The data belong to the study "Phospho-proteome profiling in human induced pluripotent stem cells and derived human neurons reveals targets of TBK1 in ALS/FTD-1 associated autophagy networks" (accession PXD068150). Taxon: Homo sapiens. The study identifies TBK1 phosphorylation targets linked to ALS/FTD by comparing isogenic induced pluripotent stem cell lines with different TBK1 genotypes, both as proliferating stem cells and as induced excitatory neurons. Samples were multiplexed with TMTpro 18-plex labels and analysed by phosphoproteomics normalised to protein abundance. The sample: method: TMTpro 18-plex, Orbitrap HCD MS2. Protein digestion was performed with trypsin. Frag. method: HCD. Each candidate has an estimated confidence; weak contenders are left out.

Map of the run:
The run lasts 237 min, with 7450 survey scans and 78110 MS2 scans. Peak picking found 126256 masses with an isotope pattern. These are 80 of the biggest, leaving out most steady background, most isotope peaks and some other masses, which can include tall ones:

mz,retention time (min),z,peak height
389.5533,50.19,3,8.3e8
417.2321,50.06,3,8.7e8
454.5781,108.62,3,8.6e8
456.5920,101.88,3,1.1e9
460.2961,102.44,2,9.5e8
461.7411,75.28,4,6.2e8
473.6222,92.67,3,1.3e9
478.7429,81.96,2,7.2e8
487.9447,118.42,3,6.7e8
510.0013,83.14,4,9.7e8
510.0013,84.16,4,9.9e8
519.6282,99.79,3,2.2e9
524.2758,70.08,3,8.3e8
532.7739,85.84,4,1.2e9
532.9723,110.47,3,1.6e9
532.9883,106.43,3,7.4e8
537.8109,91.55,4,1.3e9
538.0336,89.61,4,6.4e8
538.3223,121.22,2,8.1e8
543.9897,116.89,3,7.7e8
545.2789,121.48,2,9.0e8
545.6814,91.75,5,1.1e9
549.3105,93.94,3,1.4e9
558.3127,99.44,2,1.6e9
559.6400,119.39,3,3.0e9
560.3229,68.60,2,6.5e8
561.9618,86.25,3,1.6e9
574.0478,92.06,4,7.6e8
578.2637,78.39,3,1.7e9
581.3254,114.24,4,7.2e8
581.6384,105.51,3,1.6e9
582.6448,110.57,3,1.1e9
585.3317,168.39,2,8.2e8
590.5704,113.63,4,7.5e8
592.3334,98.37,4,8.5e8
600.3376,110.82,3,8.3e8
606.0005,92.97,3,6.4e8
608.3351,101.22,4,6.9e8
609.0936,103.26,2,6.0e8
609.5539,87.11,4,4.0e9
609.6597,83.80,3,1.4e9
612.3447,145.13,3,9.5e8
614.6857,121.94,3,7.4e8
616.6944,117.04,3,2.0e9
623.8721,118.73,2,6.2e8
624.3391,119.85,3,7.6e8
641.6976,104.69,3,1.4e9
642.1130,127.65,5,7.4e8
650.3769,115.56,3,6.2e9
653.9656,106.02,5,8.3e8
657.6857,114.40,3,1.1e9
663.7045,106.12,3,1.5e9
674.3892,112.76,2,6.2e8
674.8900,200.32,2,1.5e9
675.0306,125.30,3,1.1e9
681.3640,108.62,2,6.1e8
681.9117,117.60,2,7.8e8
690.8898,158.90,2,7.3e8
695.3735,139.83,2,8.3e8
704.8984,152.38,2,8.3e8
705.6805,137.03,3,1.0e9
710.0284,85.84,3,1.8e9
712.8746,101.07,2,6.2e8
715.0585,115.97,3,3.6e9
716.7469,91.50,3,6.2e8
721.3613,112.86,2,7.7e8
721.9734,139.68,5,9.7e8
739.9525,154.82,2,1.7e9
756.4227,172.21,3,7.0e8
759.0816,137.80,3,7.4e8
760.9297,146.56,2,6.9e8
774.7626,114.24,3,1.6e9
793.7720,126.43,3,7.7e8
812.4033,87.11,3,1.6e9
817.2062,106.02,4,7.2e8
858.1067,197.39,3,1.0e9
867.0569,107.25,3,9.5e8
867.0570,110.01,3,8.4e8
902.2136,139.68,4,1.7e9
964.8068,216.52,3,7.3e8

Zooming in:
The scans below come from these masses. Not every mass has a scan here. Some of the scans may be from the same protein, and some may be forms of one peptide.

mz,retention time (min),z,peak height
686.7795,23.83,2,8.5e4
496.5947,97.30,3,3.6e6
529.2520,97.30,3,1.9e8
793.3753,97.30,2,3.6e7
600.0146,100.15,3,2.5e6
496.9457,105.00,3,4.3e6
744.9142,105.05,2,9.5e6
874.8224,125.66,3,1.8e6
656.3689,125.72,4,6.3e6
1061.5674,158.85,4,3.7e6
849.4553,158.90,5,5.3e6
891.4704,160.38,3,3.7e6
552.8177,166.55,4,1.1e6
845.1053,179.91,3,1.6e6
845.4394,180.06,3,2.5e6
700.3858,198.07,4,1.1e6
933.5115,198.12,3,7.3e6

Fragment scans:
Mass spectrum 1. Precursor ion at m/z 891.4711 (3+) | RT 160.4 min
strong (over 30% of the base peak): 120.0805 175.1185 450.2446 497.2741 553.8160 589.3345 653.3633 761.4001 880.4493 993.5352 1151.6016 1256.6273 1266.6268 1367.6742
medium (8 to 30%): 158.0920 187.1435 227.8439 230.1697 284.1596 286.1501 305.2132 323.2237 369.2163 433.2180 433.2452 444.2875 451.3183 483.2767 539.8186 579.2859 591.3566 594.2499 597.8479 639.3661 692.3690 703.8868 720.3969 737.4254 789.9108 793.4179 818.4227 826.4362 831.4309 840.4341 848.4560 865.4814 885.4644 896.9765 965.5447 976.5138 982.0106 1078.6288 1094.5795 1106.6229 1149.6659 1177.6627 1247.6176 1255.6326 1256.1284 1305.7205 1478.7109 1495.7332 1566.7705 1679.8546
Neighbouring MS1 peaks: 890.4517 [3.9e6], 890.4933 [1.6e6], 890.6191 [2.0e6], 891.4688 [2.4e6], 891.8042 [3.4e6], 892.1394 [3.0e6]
Ion assignments:
120.0805 F immonium
158.0920 y1-17
175.1185 y1
286.1501 y2-17
305.2132 tag ion
369.2163 b3^2
433.2180 y3-17
433.2452 b4^2
450.2446 y3
497.2741 b5^2
553.8160 b6^2
579.2859 y4
589.3345 b7^2
591.3566 b2-17
653.3633 b8^2
692.3690 y5
703.8868 b9^2
720.3969 b3-17
737.4254 b3
761.4001 b10^2
789.9108 b11^2
793.4179 y6
831.4309 b12-18^2
840.4341 b12^2
848.4560 b4-17
865.4814 b4
880.4493 y7
885.4644 prec-18^3
896.9765 b13^2
965.5447 a5
976.5138 b5-17
982.0106 b15-18^2
993.5352 b5
1078.6288 a6
1094.5795 y9
1106.6229 b6
1149.6659 a7
1151.6016 y10
1177.6627 b7
1266.6268 y11
1305.7205 b8
1367.6742 y12
1478.7109 y13-17
1495.7332 y13
1566.7705 y14
1679.8546 b12
Top candidate: [+304.2071]-RFEQQLAQTDGTLSTLEFQR [0.99]
Source protein: Charged multivesicular body protein 4a (CHMP4A, Q9BY43)

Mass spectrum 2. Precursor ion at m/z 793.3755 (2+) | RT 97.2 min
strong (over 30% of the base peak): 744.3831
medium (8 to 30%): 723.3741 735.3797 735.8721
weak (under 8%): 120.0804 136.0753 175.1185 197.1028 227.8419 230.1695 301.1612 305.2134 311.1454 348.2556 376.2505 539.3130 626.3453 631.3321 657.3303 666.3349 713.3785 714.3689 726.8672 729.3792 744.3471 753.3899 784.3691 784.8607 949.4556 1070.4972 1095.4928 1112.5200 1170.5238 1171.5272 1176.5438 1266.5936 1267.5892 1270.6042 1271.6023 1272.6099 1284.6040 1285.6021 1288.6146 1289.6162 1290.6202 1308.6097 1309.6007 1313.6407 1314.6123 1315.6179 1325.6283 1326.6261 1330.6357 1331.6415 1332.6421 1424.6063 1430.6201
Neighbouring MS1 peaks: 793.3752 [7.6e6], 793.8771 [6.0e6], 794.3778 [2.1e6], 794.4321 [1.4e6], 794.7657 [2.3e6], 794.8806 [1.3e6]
Ion assignments:
120.0804 F immonium
136.0753 Y immonium
175.1185 y1
301.1612 y3-98
305.2134 tag ion
348.2556 a1
376.2505 b1
539.3130 b2
626.3453 b3
657.3303 b11-98^2
713.3785 b4
744.3831 prec-98^2
784.3691 prec-18^2
784.8607 prec-17^2
949.4556 y10-98
1112.5200 y11-98
1313.6407 b11-98
Top candidate: [+304.2071]-AYSSFGGGRGS[+79.9663]R [0.98]
Source protein: Eukaryotic translation initiation factor 4H (EIF4H, Q15056)

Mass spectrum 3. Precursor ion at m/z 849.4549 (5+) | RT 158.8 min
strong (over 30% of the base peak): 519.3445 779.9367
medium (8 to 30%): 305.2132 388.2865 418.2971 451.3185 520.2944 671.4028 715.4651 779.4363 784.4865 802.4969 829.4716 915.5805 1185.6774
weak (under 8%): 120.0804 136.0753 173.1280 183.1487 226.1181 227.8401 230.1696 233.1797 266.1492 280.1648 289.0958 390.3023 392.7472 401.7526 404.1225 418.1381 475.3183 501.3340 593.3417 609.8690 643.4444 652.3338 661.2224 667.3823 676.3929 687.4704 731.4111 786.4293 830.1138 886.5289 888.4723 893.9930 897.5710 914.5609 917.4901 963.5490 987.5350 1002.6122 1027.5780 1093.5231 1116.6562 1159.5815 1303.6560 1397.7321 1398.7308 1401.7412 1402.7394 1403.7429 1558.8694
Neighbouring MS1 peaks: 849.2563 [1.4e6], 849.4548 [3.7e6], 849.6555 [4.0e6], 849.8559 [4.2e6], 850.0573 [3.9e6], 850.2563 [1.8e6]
Ion assignments:
136.0753 Y immonium
226.1181 int(PQ)
289.0958 int(C[+57.0215]Q)
305.2132 tag ion
390.3023 a1
404.1225 int(DC[+57.0215]Q)
418.1381 int(C[+57.0215]QE)
418.2971 b1
451.3185 y1
501.3340 b2-18
519.3445 b2
520.2944 y8^3
609.8690 y5^2
643.4444 int(PIK[+304.2071])
667.3823 y6^2
671.4028 y3
676.3929 int(QDK[+304.2071])
687.4704 a4
715.4651 b4
731.4111 y7^2
779.9367 y8^2
784.4865 b5-18
786.4293 y4
802.4969 b5
829.4716 y9^2
886.5289 int(PIK[+304.2071]GAD)
888.4723 int(PQDK[+304.2071]D)
893.9930 y10^2
897.5710 b6-18
914.5609 b12-98^2
915.5805 b6
917.4901 y16^3
963.5490 b12^2
987.5350 y18^3
1002.6122 b7
1027.5780 b14^2
1116.6562 b8
1159.5815 y15^2
1185.6774 b9-98
1558.8694 y8
Top candidate: [+304.2071]-LTPVSLSNS[+79.9663]PIK[+304.2071]GADC[+57.0215]QEVPQDK[+304.2071]DGYK[+304.2071] [0.99]
Source protein: Transcriptional regulator ATRX (ATRX, P46100)

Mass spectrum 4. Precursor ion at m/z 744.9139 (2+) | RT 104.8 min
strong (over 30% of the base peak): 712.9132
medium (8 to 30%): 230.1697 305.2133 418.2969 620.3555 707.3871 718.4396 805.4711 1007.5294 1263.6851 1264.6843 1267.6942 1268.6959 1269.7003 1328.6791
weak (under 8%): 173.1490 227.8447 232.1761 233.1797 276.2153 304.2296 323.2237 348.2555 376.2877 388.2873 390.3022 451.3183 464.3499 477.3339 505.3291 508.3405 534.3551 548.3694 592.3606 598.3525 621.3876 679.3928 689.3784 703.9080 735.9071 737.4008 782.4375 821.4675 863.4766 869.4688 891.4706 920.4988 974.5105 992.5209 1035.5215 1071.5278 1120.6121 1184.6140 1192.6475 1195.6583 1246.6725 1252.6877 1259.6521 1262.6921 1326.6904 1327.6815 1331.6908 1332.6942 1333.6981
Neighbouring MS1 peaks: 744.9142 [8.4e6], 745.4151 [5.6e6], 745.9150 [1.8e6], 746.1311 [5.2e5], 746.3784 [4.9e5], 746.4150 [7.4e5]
Ion assignments:
305.2133 tag ion
390.3022 a1
418.2969 b1
451.3183 y1
477.3339 a2
505.3291 b2
534.3551 y2-64
592.3606 a3
598.3525 y2
620.3555 b3
621.3876 y3-64
679.3928 a4
689.3784 b4-18
707.3871 b4
712.9132 prec-64^2
718.4396 y4-64
735.9071 prec-18^2
782.4375 y4
805.4711 y5-64
863.4766 a6
869.4688 y5
891.4706 b6
920.4988 y6-64
974.5105 b7-64
1007.5294 y7-64
1071.5278 y7
Top candidate: [+304.2071]-LSDSPSM[+15.9949]K[+304.2071] [0.99]
Source protein: Polymerase delta-interacting protein 3 (POLDIP3, Q9BY77)

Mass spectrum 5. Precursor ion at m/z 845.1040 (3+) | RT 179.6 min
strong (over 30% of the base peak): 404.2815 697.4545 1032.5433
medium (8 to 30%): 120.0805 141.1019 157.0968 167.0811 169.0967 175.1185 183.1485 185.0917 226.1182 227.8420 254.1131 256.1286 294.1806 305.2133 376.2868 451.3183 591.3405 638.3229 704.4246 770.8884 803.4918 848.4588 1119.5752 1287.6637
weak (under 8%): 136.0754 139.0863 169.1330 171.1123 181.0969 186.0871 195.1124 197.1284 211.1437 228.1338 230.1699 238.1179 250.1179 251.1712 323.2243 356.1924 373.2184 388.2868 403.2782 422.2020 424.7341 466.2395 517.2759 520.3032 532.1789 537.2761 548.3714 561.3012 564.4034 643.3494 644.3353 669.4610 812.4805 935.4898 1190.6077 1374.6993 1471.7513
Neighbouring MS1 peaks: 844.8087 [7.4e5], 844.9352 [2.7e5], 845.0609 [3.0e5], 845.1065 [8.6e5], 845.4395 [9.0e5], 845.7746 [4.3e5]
Ion assignments:
120.0805 F immonium
141.1019 int(PA-28)
157.0968 int(PS-28)
167.0811 int(PS-18)
169.0967 int(PA)
169.1330 int(PV-28)
175.1185 y1
183.1485 int(PI-28)
185.0917 int(PS)
195.1124 int(PP)
197.1284 int(PV)
211.1437 int(PI)
238.1179 int(SPA-18)
256.1286 int(SPA)
294.1806 int(PPV)
305.2133 tag ion
376.2868 a1
404.2815 b1
424.7341 y8^2
466.2395 y4
537.2761 y5
638.3229 y6
644.3353 y13^2
669.4610 a4
697.4545 b4
770.8884 y16-98^2
848.4588 y8
935.4898 y9
1032.5433 y10
1119.5752 y11
1190.6077 y12
1287.6637 y13
1374.6993 y14
1471.7513 y15
Top candidate: [+304.2071]-VPPVPTS[+79.9663]PSPASPSPITAGSFR [0.90]
Source protein: Midnolin (MIDN, Q504T8)

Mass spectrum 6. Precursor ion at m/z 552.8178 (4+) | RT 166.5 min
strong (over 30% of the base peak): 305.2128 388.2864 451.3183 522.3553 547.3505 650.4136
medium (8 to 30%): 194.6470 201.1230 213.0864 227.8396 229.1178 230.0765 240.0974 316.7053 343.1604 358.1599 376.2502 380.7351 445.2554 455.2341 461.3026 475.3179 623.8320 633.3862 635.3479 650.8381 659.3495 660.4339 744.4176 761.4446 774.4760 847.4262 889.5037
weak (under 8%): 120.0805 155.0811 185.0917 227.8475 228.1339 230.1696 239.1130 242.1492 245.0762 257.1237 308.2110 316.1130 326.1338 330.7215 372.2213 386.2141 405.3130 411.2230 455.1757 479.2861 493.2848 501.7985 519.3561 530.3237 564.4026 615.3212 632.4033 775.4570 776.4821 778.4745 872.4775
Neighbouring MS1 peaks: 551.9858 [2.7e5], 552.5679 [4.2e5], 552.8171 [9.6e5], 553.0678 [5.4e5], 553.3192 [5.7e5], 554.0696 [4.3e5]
Ion assignments:
201.1230 int(DL-28)
228.1339 int(LN)
229.1178 int(DL)
230.0765 int(ND)
242.1492 int(LQ)
245.0762 int(ED)
257.1237 int(QQ)
305.2128 tag ion
316.1130 int(EDA)
330.7215 b3^2
343.1604 int(LND)
358.1599 int(DLE)
445.2554 b5^2
451.3183 y1
493.2848 b6-17^2
501.7985 b6^2
519.3561 a2
522.3553 y2
530.3237 b2-17
547.3505 b2
615.3212 b8-17^2
623.8320 b8^2
632.4033 y3-18
633.3862 y3-17
650.4136 y3
650.8381 b9-17^2
659.3495 b9^2
660.4339 b3
761.4446 y4-17
774.4760 b4
775.4570 int(K[+304.2071]LND)
778.4745 y4
872.4775 b5-17
889.5037 b5
Top candidate: NK[+304.2071]LNDLEDALQQAK[+304.2071] [0.99]
Source protein: Keratin, type II cytoskeletal 1 (KRT1, P04264) (or a close relative), a common contaminant

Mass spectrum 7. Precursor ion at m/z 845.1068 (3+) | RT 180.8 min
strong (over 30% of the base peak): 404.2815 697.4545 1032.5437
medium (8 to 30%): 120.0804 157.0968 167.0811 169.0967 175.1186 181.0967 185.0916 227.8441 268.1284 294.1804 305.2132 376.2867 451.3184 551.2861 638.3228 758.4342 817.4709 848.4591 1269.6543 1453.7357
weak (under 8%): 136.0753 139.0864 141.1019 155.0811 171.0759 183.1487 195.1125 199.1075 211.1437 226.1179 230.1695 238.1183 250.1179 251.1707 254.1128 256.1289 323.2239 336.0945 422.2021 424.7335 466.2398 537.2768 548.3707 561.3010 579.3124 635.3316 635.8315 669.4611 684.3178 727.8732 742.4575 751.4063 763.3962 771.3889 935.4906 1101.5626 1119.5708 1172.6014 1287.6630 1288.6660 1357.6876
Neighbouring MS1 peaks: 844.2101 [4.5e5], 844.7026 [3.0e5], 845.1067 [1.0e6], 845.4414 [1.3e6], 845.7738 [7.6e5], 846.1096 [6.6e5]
Same precursor as scan 5. A modification may sit on another residue here, which would move the fragments between the two sites. The peaks in common include that scan's y1, y4, y5, y6, y8, y8^2, y9 and y10.
Ion assignments:
120.0804 F immonium
141.1019 int(PA-28)
157.0968 int(SP-28)
167.0811 int(SP-18)
169.0967 int(PA)
175.1186 y1
181.0967 int(PT-18)
183.1487 int(PI-28)
185.0916 int(SP)
195.1125 int(PP)
199.1075 int(PT)
211.1437 int(PI)
238.1183 int(SPA-18)
256.1289 int(SPA)
294.1804 int(PPV)
305.2132 tag ion
336.0945 int(PAS[+79.9663])
376.2867 a1
404.2815 b1
424.7335 y8^2
466.2398 y4
537.2768 y5
551.2861 y11-98^2
579.3124 int(PPVPTS)
635.3316 y13-98^2
635.8315 y13-98^2 iso1
638.3228 y6
669.4611 a4
684.3178 y13^2
697.4545 b4
751.4063 y7
848.4591 y8
935.4906 y9
1032.5437 y10
1101.5626 y11-98
1172.6014 y12-98
1269.6543 y13-98
1453.7357 y15-98
Top candidate: [+304.2071]-VPPVPTSPSPAS[+79.9663]PSPITAGSFR [0.70]; alternatively [+304.2071]-VPPVPTS[+79.9663]PSPASPSPITAGSFR [0.15]; alternatively [+304.2071]-VPPVPTSPS[+79.9663]PASPSPITAGSFR [0.10]
Localization is not certain.
Source protein: Midnolin (MIDN, Q504T8)

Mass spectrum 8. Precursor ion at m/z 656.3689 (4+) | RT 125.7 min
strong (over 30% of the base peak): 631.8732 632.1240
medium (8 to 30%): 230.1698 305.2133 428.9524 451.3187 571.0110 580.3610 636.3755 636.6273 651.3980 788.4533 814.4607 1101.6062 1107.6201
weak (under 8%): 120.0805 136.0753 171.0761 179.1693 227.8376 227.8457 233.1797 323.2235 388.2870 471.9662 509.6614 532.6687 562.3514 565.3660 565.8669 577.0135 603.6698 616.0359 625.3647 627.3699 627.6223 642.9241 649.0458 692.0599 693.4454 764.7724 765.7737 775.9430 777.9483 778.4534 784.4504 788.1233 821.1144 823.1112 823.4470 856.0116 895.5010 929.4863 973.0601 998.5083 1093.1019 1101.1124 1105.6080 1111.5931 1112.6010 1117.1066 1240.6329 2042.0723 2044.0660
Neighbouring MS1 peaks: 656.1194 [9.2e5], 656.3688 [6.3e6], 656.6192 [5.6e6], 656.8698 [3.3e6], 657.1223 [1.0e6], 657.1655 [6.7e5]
Ion assignments:
136.0753 Y immonium
305.2133 tag ion
428.9524 b3^3
451.3187 y1
471.9662 b4^3
509.6614 b5^3
562.3514 y2-18
580.3610 y2
603.6698 b7^3
631.8732 prec-98^4
632.1240 prec-98^4 iso1
642.9241 b3^2
651.3980 y3
814.4607 y4
856.0116 b7-98^2
929.4863 y5
973.0601 b9-98^2
998.5083 y6-98
1111.5931 y7-98
1240.6329 y8-98
Top candidate: [+304.2071]-K[+304.2071]K[+304.2071]DELS[+79.9663]DYAEK[+304.2071] [0.99]
Source protein: Transcriptional regulator ATRX (ATRX, P46100)

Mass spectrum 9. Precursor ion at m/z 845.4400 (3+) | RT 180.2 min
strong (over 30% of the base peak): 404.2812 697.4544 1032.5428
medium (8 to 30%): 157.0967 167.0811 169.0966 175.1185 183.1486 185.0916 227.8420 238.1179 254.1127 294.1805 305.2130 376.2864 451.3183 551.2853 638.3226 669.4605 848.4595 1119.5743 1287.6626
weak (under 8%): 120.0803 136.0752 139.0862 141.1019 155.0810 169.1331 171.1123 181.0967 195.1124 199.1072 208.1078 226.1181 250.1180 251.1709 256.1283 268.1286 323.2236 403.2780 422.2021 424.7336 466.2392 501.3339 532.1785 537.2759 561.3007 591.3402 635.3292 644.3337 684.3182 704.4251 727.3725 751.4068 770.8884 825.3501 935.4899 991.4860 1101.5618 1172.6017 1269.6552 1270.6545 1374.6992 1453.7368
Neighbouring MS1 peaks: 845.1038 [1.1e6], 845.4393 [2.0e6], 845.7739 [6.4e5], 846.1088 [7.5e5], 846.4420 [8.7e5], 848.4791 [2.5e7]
Ion assignments:
120.0803 F immonium
141.1019 int(PA-28)
157.0967 int(SP-28)
167.0811 int(SP-18)
169.0966 int(PA)
171.1123 int(PT-28)
175.1185 y1
181.0967 int(PT-18)
185.0916 int(SP)
195.1124 int(PP)
199.1072 int(PT)
238.1179 int(PAS-18)
256.1283 int(PAS)
294.1805 int(PPV)
305.2130 tag ion
376.2864 a1
404.2812 b1
424.7336 y8^2
466.2392 y4
501.3339 b2
537.2759 y5
551.2853 y11-18^2
635.3292 y13-18^2
638.3226 y6
644.3337 y13^2
669.4605 a4
697.4544 b4
727.3725 y15-98^2
751.4068 y7
770.8884 y16-98^2
848.4595 y8
935.4899 y9
1032.5428 y10
1101.5618 y11-18
1119.5743 y11
1172.6017 y12-18
1269.6552 y13-18
1270.6545 y13-18 iso1
1287.6626 y13
1453.7368 y15-98
Top candidate: [+304.2071]-VPPVPTSPS[+79.9663]PASPSPITAGSFR as its M+1 isotope [0.50]; alternatively [+304.2071]-VPPVPTS[+79.9663]PSPASPSPITAGSFR as its M+1 isotope [0.45]
Localization is not certain.
Source protein: Midnolin (MIDN, Q504T8)

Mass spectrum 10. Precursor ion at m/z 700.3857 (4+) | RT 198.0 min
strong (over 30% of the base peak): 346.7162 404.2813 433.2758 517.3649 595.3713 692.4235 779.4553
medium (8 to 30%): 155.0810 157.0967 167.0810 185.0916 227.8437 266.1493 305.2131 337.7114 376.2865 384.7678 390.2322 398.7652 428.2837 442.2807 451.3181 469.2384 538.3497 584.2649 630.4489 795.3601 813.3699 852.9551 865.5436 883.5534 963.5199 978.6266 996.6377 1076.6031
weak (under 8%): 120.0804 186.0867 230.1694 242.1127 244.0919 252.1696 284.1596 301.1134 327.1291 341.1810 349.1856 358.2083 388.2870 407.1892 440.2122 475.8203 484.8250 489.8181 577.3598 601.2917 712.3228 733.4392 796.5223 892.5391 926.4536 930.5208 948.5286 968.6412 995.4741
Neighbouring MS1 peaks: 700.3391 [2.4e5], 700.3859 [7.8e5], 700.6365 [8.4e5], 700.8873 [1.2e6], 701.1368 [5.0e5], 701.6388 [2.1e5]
Ion assignments:
155.0810 int(PG)
157.0967 int(VG)
167.0810 int(PS-18)
185.0916 int(PS)
186.0867 int(GQ)
242.1127 int(SPG)
244.0919 int(QD)
266.1493 int(PSV-18)
284.1596 int(PSV)
301.1134 int(GQD)
305.2131 tag ion
337.7114 y4-18^2
341.1810 int(PSVG)
346.7162 y4^2
376.2865 a1
390.2322 y5^2
404.2813 b1
451.3181 y1
469.2384 int(PSVGQ)
517.3649 b2
538.3497 y2
577.3598 y3-18
584.2649 int(PSVGQD)
595.3713 y3
630.4489 b3
692.4235 y4
779.4553 y5
796.5223 b5-98
852.9551 y14^2
883.5534 b6-98
892.5391 y6
963.5199 b6-18
996.6377 b7-98
1076.6031 b7-18
Top candidate: [+304.2071]-VLLS[+79.9663]PSIPSVGQDQTLSPGSK[+304.2071] [0.99]
Source protein: Apoptosis-stimulating of p53 protein 2 (TP53BP2, Q13625)

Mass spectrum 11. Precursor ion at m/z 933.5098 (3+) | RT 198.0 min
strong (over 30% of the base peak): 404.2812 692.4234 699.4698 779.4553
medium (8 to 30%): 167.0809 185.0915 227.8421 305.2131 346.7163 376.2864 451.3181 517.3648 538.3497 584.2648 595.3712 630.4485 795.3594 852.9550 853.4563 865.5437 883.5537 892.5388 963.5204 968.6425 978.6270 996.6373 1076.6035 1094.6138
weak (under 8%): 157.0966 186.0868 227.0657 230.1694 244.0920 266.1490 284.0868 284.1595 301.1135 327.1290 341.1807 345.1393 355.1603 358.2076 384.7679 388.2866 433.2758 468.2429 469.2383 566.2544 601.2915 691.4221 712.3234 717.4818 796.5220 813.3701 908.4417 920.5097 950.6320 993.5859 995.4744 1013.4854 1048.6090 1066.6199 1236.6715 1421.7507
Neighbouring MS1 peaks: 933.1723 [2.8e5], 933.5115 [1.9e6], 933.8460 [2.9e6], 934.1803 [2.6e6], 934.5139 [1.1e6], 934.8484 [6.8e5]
The same neutral mass as scan 10, at another charge and at about the same time. Shared peaks include scan 10's y1, y2, y3, y4, y4^2, y5, y6 and y14^2.
Ion assignments:
157.0966 int(VG)
167.0809 int(PS-18)
185.0915 int(PS)
186.0868 int(GQ)
244.0920 int(QD)
266.1490 int(PSV-18)
284.1595 int(PSV)
301.1135 int(GQD)
305.2131 tag ion
327.1290 int(DQT-18)
341.1807 int(PSVG)
345.1393 int(DQT)
346.7163 y4^2
376.2864 a1
404.2812 b1
451.3181 y1
469.2383 int(PSVGQ)
517.3648 b2
538.3497 y2
584.2648 int(PSVGQD)
595.3712 y3
630.4485 b3
692.4234 y4
699.4698 b4-98
779.4553 y5
796.5220 b5-98
852.9550 y14^2
853.4563 y14^2 iso1
883.5537 b6-98
892.5388 y6
963.5204 b6-18
993.5859 y7
996.6373 b7-98
1066.6199 a7
1076.6035 b7-18
1094.6138 b7
1236.6715 y9
1421.7507 y11
Top candidate: [+304.2071]-VLLS[+79.9663]PSIPSVGQDQTLSPGSK[+304.2071] [0.95]
Source protein: Apoptosis-stimulating of p53 protein 2 (TP53BP2, Q13625)

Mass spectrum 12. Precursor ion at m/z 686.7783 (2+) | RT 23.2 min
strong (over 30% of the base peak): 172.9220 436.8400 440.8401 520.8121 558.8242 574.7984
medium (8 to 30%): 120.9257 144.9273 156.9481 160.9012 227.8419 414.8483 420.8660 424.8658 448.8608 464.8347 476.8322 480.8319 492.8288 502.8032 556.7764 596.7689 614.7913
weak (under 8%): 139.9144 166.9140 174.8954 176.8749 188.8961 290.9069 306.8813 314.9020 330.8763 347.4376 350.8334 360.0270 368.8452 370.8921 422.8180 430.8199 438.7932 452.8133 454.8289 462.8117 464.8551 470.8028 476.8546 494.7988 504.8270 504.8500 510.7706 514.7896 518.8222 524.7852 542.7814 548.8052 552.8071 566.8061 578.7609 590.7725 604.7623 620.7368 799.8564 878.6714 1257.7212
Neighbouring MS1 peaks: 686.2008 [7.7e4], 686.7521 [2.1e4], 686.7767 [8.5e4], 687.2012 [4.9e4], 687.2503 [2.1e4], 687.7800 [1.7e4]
Ion assignments: none
Top candidate: no reliable match

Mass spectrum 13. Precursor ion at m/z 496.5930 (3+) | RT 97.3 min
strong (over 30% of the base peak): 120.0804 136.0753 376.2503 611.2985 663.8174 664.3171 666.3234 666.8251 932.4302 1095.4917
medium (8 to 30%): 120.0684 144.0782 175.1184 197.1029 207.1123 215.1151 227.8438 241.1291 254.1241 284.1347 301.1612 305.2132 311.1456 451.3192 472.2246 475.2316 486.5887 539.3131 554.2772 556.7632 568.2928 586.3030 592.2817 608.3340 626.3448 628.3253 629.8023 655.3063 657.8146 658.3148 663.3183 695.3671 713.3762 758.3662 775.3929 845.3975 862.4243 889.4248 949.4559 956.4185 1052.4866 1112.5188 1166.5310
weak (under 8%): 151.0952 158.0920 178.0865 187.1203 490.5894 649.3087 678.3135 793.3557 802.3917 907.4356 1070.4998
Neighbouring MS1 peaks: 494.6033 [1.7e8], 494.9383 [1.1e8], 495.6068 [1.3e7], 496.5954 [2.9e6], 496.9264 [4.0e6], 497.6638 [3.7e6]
Against scan 2, the neutral mass is about 97.98 Da lighter. Recurring here: scan 2's b1, b2, b3, b4 and y1.
Ion assignments:
120.0804 F immonium
136.0753 Y immonium
158.0920 y1-17
175.1184 y1
284.1347 y3-17
301.1612 y3
305.2132 tag ion
376.2503 b1
475.2316 y10^2
490.5894 prec-18^3
539.3131 b2
554.2772 y6-17
556.7632 y11^2
608.3340 b3-18
611.2985 y7-17
626.3448 b3
628.3253 y7
695.3671 b4-18
713.3762 b4
758.3662 y8-17
775.3929 y8
845.3975 y9-17
862.4243 y9
932.4302 y10-17
949.4559 y10
1095.4917 y11-17
1112.5188 y11
Top candidate: [+304.2071]-AYSSFGGGRGS[-18.0106]R [0.85]
Source protein: Eukaryotic translation initiation factor 4H (EIF4H, Q15056)

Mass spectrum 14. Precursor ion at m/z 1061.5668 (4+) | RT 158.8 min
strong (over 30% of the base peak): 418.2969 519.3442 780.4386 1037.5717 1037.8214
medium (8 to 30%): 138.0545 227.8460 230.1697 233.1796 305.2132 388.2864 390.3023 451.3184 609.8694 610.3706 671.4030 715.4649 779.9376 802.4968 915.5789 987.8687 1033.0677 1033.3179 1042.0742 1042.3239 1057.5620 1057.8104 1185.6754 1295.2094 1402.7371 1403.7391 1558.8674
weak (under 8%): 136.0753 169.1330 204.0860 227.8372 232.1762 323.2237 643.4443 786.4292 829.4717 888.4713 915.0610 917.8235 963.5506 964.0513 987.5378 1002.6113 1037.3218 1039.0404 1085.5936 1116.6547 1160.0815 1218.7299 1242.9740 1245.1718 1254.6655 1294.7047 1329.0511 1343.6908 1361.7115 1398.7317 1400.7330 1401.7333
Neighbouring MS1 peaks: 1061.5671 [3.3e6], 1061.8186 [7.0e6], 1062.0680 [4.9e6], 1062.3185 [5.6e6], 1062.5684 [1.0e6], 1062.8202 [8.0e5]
Same neutral mass as scan 3, in a different charge state and at about the same time. Shared peaks include that scan's y1, y3, y4, y5^2, y8, y8^2, y9^2 and y18^3.
Ion assignments:
136.0753 Y immonium
305.2132 tag ion
390.3023 a1
418.2969 b1
451.3184 y1
519.3442 b2
609.8694 y5^2
610.3706 y5^2 iso1
643.4443 int(PIK[+304.2071])
671.4030 y3
715.4649 b4
779.9376 y8^2
780.4386 y8^2 iso1
786.4292 y4
802.4968 b5
829.4717 y9^2
888.4713 int(PQDK[+304.2071]D)
915.5789 b6
963.5506 b12^2
964.0513 b12^2 iso1
987.5378 y18^3
1002.6113 b7
1116.6547 b8
1185.6754 b9-98
1218.7299 y5
1558.8674 y8
Top candidate: [+304.2071]-LTPVSLSNS[+79.9663]PIK[+304.2071]GADC[+57.0215]QEVPQDK[+304.2071]DGYK[+304.2071] [0.99]
Source protein: Transcriptional regulator ATRX (ATRX, P46100)

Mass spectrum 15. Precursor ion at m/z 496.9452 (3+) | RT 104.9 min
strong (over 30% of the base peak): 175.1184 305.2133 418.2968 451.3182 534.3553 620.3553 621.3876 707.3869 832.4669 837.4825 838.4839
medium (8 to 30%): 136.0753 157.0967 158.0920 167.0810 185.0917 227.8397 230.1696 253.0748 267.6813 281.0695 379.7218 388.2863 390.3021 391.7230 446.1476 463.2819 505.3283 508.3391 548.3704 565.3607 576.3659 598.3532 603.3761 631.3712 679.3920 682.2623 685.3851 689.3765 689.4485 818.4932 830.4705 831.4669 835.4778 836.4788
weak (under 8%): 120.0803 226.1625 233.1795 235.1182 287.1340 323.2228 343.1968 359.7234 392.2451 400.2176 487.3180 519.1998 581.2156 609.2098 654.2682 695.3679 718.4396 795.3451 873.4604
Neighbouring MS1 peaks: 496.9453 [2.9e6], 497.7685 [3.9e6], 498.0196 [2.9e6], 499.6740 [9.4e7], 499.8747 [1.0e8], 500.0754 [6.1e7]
Same neutral mass as scan 4, in a different charge state and at about the same time. Shared peaks include that scan's b1, b2, b3, b4, y1 and y2.
Ion assignments:
226.1625 y1^2
305.2133 tag ion
343.1968 y3^2
359.7234 y4-64^2
390.3021 a1
391.7230 y4^2
418.2968 b1
451.3182 y1
487.3180 b2-18
505.3283 b2
534.3553 y2-64
598.3532 y2
620.3553 b3
621.3876 y3-64
679.3920 a4
685.3851 y3
689.3765 b4-18
707.3869 b4
718.4396 y4-64
873.4604 b6-18
Top candidate: [+304.2071]-LSDSPSM[+15.9949]K[+304.2071] [0.99]
Source protein: Polymerase delta-interacting protein 3 (POLDIP3, Q9BY77)

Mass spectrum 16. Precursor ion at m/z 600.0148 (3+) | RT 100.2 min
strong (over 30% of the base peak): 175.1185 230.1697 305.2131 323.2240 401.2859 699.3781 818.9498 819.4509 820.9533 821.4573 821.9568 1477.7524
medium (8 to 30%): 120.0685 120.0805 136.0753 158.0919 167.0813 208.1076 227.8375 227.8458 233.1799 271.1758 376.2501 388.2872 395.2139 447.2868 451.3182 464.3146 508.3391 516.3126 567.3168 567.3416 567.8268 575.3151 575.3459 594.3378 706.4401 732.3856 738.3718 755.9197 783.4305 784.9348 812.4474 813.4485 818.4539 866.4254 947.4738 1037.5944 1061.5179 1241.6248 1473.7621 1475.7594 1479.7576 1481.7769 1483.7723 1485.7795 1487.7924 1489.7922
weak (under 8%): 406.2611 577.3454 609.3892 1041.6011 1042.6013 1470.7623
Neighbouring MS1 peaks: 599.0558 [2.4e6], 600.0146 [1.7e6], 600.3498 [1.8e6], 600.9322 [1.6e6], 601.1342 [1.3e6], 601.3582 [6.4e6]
Ion assignments:
158.0919 y1-17
175.1185 y1
271.1758 y2-17
305.2131 tag ion
401.2859 y3
516.3126 y4
577.3454 b5^2
594.3378 prec-17^3
699.3781 b7^2
732.3856 y6
755.9197 b8^2
947.4738 y8
1061.5179 y9
Top candidate: [+304.2071]-K[+304.2071]NQSSEDILR [0.99]
Source protein: Apoptosis-stimulating of p53 protein 2 (TP53BP2, Q13625)

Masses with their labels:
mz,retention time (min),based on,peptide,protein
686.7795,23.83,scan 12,unassigned,-
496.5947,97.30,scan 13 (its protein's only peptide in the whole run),[+304.2071]-AYSSFGGGRGS[-18.0106]R,EIF4H (rests on one peptide)
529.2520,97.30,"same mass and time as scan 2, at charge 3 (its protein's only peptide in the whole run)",[+304.2071]-AYSSFGGGRGS[+79.9663]R,EIF4H (rests on one peptide)
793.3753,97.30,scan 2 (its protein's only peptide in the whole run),[+304.2071]-AYSSFGGGRGS[+79.9663]R,EIF4H (rests on one peptide)
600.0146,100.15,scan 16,[+304.2071]-K[+304.2071]NQSSEDILR,TP53BP2
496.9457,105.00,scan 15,[+304.2071]-LSDSPSM[+15.9949]K[+304.2071],POLDIP3
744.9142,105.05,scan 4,[+304.2071]-LSDSPSM[+15.9949]K[+304.2071],POLDIP3
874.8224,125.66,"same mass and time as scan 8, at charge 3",[+304.2071]-K[+304.2071]K[+304.2071]DELS[+79.9663]DYAEK[+304.2071],ATRX
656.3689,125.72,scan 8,[+304.2071]-K[+304.2071]K[+304.2071]DELS[+79.9663]DYAEK[+304.2071],ATRX
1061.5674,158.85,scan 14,[+304.2071]-LTPVSLSNS[+79.9663]PIK[+304.2071]GADC[+57.0215]QEVPQDK[+304.2071]DGYK[+304.2071],ATRX
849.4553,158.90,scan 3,[+304.2071]-LTPVSLSNS[+79.9663]PIK[+304.2071]GADC[+57.0215]QEVPQDK[+304.2071]DGYK[+304.2071],ATRX
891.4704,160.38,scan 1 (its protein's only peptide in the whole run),[+304.2071]-RFEQQLAQTDGTLSTLEFQR,CHMP4A (rests on one peptide)
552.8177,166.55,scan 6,NK[+304.2071]LNDLEDALQQAK[+304.2071],"KRT1 (or a close relative), a contaminant"
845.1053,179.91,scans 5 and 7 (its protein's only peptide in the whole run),[+304.2071]-VPPVPTS[+79.9663]PSPASPSPITAGSFR,MIDN (rests on one peptide)
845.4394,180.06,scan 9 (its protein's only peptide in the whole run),[+304.2071]-VPPVPTSPS[+79.9663]PASPSPITAGSFR as its M+1 isotope (site uncertain),MIDN (rests on one peptide)
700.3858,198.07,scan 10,[+304.2071]-VLLS[+79.9663]PSIPSVGQDQTLSPGSK[+304.2071],TP53BP2
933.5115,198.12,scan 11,[+304.2071]-VLLS[+79.9663]PSIPSVGQDQTLSPGSK[+304.2071],TP53BP2

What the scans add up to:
- Scans 3, 8 and 14: 2 peptides of Transcriptional regulator ATRX (ATRX, P46100). These scans cover residues 590-616 and 1056-1066 of its 2492 residues.
- Scans 10, 11 and 16: 2 peptides of Apoptosis-stimulating of p53 protein 2 (TP53BP2, Q13625). These scans cover residues 477-486 and 553-573 of its 1128 residues.